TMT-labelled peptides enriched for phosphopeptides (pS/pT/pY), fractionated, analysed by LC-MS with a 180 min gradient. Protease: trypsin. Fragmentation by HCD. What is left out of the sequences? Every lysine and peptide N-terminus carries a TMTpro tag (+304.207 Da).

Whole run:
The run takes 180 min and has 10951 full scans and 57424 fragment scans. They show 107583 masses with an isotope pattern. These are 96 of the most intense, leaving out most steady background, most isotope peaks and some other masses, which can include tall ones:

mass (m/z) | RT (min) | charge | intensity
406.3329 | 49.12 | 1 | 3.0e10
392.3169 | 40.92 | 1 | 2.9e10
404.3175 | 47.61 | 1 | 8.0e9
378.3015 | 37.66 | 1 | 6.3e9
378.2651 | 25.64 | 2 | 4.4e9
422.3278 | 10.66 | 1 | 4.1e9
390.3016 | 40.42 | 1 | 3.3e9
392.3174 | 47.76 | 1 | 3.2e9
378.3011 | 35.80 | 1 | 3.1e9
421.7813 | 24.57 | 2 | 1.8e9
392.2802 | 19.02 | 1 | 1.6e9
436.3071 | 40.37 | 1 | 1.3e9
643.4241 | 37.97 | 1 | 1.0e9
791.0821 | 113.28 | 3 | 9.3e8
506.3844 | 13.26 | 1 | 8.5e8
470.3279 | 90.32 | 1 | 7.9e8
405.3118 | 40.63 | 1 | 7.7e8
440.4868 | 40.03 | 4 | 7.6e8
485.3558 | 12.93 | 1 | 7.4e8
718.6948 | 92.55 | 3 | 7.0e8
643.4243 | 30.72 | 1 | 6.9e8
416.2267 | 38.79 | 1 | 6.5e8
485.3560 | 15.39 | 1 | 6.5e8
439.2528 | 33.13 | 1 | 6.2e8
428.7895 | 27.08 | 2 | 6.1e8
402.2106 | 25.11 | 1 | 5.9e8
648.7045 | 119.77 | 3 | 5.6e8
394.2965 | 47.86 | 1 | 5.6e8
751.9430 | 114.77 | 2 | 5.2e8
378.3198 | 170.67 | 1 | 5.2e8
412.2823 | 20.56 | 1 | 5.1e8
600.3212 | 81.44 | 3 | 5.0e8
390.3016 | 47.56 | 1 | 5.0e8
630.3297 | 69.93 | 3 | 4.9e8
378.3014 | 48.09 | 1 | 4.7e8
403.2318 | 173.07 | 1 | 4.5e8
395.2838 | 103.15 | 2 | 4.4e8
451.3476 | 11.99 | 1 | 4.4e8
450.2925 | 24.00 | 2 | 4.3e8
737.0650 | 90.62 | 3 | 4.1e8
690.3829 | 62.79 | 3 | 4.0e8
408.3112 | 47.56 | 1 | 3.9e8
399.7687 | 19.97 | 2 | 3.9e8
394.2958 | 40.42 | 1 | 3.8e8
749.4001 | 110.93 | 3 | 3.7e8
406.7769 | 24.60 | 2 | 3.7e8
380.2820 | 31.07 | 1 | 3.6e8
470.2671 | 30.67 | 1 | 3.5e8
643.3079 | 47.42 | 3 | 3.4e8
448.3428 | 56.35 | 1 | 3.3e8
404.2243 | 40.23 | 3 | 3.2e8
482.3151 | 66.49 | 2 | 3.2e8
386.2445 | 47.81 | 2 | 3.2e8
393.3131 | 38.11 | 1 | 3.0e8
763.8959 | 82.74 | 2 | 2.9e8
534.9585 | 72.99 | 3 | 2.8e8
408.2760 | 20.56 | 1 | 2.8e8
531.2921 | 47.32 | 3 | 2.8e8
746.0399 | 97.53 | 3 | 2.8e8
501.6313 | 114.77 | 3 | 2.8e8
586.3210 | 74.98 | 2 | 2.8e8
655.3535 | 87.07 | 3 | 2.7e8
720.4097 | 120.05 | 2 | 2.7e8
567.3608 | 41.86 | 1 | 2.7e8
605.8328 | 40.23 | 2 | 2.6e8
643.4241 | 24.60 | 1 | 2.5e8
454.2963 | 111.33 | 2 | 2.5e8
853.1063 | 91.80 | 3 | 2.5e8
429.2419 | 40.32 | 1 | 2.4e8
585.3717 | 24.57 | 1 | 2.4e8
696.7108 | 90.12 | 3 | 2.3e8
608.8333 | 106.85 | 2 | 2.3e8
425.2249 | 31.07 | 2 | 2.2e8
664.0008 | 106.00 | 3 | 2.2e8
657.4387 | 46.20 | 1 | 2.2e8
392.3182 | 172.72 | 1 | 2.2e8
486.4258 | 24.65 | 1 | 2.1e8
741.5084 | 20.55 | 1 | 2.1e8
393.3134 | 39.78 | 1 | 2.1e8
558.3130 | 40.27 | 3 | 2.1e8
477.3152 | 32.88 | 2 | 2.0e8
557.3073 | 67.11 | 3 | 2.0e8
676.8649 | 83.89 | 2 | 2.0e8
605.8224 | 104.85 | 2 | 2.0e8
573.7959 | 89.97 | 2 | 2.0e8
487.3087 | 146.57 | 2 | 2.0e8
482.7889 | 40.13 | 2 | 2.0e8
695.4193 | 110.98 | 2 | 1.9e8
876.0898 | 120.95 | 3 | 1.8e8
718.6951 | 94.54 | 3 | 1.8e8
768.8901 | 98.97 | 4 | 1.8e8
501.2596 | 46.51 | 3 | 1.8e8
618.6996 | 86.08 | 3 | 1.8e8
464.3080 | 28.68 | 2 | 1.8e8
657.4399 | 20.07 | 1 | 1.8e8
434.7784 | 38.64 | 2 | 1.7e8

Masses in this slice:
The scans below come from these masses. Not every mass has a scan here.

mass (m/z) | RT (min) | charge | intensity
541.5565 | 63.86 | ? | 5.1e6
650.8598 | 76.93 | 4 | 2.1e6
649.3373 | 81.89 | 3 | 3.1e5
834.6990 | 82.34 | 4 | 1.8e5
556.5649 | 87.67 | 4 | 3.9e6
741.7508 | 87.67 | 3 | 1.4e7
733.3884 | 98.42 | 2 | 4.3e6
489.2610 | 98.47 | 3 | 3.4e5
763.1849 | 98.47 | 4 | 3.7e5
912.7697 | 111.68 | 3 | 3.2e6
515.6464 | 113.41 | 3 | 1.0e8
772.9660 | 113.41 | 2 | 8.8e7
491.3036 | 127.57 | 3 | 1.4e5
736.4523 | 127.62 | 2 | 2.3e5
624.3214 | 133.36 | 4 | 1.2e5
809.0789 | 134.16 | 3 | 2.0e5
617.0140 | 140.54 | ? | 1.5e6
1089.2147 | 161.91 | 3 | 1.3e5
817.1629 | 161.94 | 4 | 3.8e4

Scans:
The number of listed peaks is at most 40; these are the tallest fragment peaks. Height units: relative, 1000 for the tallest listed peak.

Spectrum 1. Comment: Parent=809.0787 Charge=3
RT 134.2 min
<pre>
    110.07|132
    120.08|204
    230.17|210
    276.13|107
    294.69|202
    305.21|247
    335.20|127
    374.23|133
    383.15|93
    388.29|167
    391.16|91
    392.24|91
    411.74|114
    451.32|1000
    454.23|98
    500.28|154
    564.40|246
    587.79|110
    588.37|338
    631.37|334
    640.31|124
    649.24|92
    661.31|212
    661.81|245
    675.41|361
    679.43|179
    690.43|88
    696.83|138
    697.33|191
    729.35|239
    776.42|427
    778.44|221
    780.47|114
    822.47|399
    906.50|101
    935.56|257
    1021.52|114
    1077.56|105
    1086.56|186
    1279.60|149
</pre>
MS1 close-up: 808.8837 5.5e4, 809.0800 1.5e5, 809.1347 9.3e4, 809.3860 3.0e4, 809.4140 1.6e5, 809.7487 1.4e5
Interpretation: ST[+79.9663]GVFQDEELLFSHK [60%] / S[+79.9663]TGVFQDEELLFSHK [35%]
Fragment annotation, taking the likeliest candidate:
imm(H)	110.07
imm(F)	120.08
int FQ	276.13
y2^2+	294.69
intact tag	305.21
int FQD	391.16
b1	392.24
y4^2+	411.74
y1	451.32
y2	588.37
b4-98	631.37
y3	675.41
b4	729.35
prec-98^3+	776.42
b5-98	778.44
y4	822.47
b6-98	906.50
y5	935.56
b7-98	1021.52
b9-98	1279.60

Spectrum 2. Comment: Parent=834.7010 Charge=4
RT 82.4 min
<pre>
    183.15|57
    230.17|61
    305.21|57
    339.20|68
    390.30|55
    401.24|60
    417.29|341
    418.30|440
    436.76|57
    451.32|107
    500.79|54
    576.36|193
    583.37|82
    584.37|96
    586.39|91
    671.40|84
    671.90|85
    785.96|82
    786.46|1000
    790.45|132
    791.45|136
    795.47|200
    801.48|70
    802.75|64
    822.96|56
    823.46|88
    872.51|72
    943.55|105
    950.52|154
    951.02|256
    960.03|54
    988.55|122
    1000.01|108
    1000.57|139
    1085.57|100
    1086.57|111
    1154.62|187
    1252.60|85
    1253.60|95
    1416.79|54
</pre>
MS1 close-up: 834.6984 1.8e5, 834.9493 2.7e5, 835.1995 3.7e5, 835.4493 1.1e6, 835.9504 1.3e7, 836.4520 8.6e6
Interpretation: GLTPGAAAGPLQPSAPHS[+79.9663]PRPQQGQVK [80%]
Fragment annotation:
intact tag	305.21
y1	451.32
b3	576.36
y9^2+	671.40
y9^2+ 13C	671.90
b6	801.48
y12-98^2+	822.96
y12-98^2+ 13C	823.46
b7	872.51
b8	943.55
y15-98^2+	950.52
y15-98^2+ 13C	951.02
b9	1000.57

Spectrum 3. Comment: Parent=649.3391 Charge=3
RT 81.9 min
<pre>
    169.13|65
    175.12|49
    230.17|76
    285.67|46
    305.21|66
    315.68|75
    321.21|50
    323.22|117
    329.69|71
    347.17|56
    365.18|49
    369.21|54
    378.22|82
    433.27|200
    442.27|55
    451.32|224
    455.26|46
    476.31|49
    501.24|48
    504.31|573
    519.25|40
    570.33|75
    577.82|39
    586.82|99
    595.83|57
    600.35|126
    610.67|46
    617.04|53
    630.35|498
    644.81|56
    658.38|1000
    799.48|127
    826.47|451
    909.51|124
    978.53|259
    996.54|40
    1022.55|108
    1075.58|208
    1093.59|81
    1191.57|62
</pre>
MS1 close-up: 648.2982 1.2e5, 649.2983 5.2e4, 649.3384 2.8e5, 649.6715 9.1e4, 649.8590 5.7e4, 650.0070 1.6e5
Interpretation: QAPGPPST[+79.9663]PVPTSLGR [95%]
Fragment annotation:
y1	175.12
intact tag	305.21
y6^2+	315.68
b1	433.27
y9-98^2+	455.26
a2	476.31
b2	504.31
y12-98^2+	595.83
y6	630.35
y12^2+	644.81
b4	658.38
y8	826.47
y9-98	909.51
y10-98	996.54
b8-98	1022.55
y11-98	1093.59
y11	1191.57

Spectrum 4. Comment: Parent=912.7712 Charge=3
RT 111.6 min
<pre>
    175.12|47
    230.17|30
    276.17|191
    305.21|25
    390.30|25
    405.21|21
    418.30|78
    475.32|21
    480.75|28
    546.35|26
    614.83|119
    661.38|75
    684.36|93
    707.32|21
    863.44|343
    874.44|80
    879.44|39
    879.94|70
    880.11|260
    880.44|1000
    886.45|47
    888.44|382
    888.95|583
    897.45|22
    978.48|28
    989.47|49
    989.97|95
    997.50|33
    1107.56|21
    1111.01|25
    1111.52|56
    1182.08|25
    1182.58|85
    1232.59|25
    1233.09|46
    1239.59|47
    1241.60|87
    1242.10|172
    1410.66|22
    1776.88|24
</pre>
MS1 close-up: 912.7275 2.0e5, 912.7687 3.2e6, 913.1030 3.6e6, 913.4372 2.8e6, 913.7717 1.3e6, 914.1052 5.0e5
Interpretation: LGADSDPFSTDTLSSRPLS[+79.9663]ETR [65%] / LGADSDPFSTDTLSS[+79.9663]RPLSETR [15%] / LGADSDPFSTDTLS[+79.9663]SRPLSETR [10%]
Fragment annotation, taking the likeliest candidate:
y1	175.12
y2	276.17
intact tag	305.21
a1	390.30
y3	405.21
b1	418.30
b2	475.32
b3	546.35
y11-98^2+	614.83
b4	661.38
y6-98	684.36
b6	863.44
prec-98^3+	880.11
y16-98^2+	888.44
y16-98^2+ 13C	888.95
y18-98^2+	989.47
y18-98^2+ 13C	989.97
b8	1107.56
y21-98^2+	1111.01
y21-98^2+ 13C	1111.52
b20-98^2+	1182.08
b11	1410.66

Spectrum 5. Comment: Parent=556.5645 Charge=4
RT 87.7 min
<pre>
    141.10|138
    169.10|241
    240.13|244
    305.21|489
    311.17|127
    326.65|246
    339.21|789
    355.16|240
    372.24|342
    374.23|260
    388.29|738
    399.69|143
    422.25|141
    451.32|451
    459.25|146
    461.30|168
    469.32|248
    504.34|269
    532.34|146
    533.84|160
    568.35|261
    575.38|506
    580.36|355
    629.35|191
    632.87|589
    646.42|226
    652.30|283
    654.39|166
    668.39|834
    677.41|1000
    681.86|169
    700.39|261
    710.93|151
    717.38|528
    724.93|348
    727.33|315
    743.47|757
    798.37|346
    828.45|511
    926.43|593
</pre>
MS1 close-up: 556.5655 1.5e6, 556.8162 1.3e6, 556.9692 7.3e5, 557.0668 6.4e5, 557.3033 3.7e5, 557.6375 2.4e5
Interpretation: SLKES[+79.9663]EALPEK [90%] / S[+79.9663]LKESEALPEK [5%]
Fragment annotation, taking the likeliest candidate:
intact tag	305.21
y3^2+	339.21
y1	451.32
b3^2+	469.32
b4^2+	533.84
b5-98^2+	568.35
y2	580.36
b6-98^2+	632.87
b7-98^2+	668.39
y3	677.41
b6^2+	681.86
b7^2+	717.38
b8-98^2+	724.93

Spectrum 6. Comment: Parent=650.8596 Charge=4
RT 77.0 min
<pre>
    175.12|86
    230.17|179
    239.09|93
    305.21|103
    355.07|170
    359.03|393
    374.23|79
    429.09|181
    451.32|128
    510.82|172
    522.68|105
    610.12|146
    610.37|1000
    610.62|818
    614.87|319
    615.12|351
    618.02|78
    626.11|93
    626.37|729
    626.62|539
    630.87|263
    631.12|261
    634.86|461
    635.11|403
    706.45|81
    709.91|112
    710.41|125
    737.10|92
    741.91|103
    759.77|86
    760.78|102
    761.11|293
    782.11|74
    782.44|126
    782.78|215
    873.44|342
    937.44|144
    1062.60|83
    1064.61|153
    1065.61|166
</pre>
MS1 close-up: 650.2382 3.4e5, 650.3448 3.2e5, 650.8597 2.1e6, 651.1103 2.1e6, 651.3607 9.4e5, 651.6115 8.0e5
Interpretation: S[+79.9663]KVDLKPSVTSGSM[+15.9949]R [30%]
Fragment annotation:
y1	175.12
intact tag	305.21
b4-98^2+	510.82
prec-98^4+	626.37
prec-98^4+ 13C	626.62
prec-64^4+	634.86
prec-64^4+ 13C	635.11
y11-64^2+	709.91
y14^3+	710.41
y11^2+	741.91
y9-64	873.44
y9	937.44

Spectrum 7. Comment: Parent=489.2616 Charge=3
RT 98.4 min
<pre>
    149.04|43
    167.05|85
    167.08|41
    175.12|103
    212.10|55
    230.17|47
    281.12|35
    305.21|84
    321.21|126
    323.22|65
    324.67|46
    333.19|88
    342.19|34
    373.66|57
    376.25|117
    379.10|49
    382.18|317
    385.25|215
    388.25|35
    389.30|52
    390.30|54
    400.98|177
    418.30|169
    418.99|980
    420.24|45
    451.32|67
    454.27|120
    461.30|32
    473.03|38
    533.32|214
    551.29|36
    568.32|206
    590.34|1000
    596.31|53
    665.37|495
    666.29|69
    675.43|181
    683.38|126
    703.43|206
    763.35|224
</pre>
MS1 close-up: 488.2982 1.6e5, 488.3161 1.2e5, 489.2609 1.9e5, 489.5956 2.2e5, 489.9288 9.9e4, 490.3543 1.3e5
Interpretation: LDGLPNS[+79.9663]PIR [98%]
Fragment annotation:
y1	175.12
int PN	212.10
intact tag	305.21
y6-98^2+	333.19
y6-17^2+	373.66
int PNS[+79.9663]	379.10
y6^2+	382.18
y3	385.25
a1	390.30
b1	418.30
y4-98	454.27
b2	533.32
y5-98	568.32
b3	590.34
y6-98	665.37
y5	666.29
a4	675.43
b4	703.43
y6	763.35

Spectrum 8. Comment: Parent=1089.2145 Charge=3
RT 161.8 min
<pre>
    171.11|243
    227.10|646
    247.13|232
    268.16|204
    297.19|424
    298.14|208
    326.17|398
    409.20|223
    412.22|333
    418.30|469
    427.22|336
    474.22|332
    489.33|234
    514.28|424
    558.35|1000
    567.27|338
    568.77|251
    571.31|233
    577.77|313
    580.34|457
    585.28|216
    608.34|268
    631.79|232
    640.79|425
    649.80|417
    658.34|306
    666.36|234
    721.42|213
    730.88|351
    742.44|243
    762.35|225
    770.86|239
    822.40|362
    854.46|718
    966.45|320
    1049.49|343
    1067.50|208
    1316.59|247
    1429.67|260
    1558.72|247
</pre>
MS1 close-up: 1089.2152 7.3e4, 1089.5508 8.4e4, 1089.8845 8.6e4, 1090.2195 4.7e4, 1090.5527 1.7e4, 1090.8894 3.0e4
Interpretation: LAS[+79.9663]PSGSTSSGLEVVAPEVTSAPVSGPGILD [90%]
Fragment annotation:
int GL	171.11
int PE	227.10
y2	247.13
int VAP	268.16
int APE	298.14
int PEV	326.17
b1	418.30
int PEVT	427.22
b2	489.33
y5	514.28
b3-98	558.35
y6	571.31
int PEVTSA	585.28
y7	658.34
b5-98	742.44
b5-18	822.40
y9	854.46
b7-18	966.45
b8-18	1067.50
b11	1316.59
b12	1429.67
b13	1558.72

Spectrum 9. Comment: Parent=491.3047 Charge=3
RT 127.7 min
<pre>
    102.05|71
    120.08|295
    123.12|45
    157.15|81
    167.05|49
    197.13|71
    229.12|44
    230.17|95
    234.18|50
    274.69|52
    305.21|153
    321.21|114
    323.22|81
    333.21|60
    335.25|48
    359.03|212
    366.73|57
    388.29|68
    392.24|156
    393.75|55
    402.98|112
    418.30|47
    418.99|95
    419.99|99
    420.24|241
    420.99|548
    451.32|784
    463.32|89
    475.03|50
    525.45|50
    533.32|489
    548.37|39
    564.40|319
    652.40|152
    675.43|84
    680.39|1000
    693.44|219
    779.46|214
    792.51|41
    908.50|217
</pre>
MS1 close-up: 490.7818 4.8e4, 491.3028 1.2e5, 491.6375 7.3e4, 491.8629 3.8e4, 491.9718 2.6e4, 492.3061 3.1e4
Interpretation: DLFVELK [99%]
Fragment annotation:
imm(E)	102.05
imm(F)	120.08
int VE	229.12
intact tag	305.21
a1	392.24
b1	420.24
y1	451.32
b2	533.32
y2	564.40
a3	652.40
y3-18	675.43
b3	680.39
y3	693.44
b4	779.46
y4	792.51
b5	908.50

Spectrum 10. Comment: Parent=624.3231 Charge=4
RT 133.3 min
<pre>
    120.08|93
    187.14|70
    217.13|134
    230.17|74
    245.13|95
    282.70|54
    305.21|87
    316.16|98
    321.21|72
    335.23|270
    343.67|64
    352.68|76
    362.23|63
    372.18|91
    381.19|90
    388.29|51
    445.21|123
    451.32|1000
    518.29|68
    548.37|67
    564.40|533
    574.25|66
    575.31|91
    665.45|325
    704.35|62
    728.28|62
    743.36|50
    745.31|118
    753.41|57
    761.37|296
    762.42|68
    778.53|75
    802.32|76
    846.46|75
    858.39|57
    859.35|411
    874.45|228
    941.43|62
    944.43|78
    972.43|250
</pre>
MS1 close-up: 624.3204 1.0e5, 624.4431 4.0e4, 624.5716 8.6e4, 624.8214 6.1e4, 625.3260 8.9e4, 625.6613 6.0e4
Interpretation: GSS[+79.9663]GEGLPFAEEGNLTIK [50%] / GS[+79.9663]SGEGLPFAEEGNLTIK [50%]
Fragment annotation, taking the likeliest candidate:
imm(F)	120.08
int PF-28	217.13
int PF	245.13
y2^2+	282.70
intact tag	305.21
int PFA	316.16
b1	362.23
int PFAE	445.21
y1	451.32
b3-98	518.29
y2	564.40
int PFAEE	574.25
b4-98	575.31
y3	665.45
b5-98	704.35
y11-17^2+	753.41
b6-98	761.37
y4	778.53
b5	802.32
b6	859.35
b7-98	874.45
a7	944.43
b7	972.43

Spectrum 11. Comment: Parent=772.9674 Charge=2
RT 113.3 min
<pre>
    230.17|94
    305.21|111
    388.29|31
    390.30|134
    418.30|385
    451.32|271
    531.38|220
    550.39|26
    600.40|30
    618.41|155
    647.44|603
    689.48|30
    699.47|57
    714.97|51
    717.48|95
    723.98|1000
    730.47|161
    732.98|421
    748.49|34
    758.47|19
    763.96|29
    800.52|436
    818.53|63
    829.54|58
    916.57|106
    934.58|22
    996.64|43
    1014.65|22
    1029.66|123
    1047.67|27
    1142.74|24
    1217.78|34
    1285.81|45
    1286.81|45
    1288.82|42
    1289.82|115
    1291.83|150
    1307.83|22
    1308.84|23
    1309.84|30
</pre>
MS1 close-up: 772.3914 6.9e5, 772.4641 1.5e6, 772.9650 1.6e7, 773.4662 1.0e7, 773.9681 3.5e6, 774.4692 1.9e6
Interpretation: IISVT[+79.9663]PVK [99%]
Fragment annotation:
intact tag	305.21
a1	390.30
b1	418.30
y1	451.32
b2	531.38
y2	550.39
b3-18	600.40
b3	618.41
y3	647.44
a4	689.48
b4-18	699.47
b4	717.48
prec-98^2+	723.98
y4-98	730.47
prec-18^2+	763.96
b5-98	800.52
y5-98	829.54
y6-98	916.57
b7-98	996.64
y7-98	1029.66

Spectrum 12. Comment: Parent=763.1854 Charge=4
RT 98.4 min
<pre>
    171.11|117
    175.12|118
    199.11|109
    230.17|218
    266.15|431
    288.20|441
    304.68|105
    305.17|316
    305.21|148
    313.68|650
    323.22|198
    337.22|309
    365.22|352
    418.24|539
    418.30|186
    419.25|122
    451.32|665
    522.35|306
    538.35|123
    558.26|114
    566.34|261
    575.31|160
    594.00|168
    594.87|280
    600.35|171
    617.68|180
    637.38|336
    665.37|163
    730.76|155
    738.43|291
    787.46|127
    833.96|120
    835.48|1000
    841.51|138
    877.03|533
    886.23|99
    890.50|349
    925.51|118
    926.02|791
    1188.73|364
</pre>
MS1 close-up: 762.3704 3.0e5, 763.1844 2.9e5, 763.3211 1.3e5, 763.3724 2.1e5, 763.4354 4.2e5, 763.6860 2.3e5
Interpretation: KRPES[+79.9663]PPSVLAPPAVPTADK [90%]
Fragment annotation:
int AV	171.11
int PT	199.11
int APP	266.15
intact tag	305.21
int PPAV	365.22
y5^2+	418.24
y1	451.32
y2	566.34
b10^3+	594.00
b5-98^2+	594.87
y9^2+	600.35
b11^3+	617.68
y3	637.38
y4	738.43
b9^2+	833.96
y5	835.48
b10-98^2+	841.51
b11-98^2+	877.03
b10^2+	890.50
b11^2+	926.02
b5-98	1188.73

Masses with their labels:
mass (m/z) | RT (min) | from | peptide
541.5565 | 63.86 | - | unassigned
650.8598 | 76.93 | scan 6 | S[+79.9663]KVDLKPSVTSGSM[+15.9949]R (only a guess)
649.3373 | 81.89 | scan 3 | QAPGPPST[+79.9663]PVPTSLGR
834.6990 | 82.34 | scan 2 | GLTPGAAAGPLQPSAPHS[+79.9663]PRPQQGQVK (uncertain)
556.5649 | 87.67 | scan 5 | SLKES[+79.9663]EALPEK (site uncertain)
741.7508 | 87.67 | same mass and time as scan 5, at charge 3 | SLKES[+79.9663]EALPEK (site uncertain)
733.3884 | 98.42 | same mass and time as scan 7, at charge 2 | LDGLPNS[+79.9663]PIR
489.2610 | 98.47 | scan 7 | LDGLPNS[+79.9663]PIR
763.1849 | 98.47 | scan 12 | KRPES[+79.9663]PPSVLAPPAVPTADK
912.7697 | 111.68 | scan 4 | LGADSDPFSTDTLSSRPLS[+79.9663]ETR (site uncertain)
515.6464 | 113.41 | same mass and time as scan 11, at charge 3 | IISVT[+79.9663]PVK
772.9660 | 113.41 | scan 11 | IISVT[+79.9663]PVK
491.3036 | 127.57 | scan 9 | DLFVELK
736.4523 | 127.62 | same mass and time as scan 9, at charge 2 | DLFVELK
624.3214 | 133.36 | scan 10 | GSS[+79.9663]GEGLPFAEEGNLTIK (site uncertain)
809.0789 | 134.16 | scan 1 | ST[+79.9663]GVFQDEELLFSHK (site uncertain)
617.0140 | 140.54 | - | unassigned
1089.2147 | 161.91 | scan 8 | LAS[+79.9663]PSGSTSSGLEVVAPEVTSAPVSGPGILD
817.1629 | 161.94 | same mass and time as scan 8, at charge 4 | LAS[+79.9663]PSGSTSSGLEVVAPEVTSAPVSGPGILD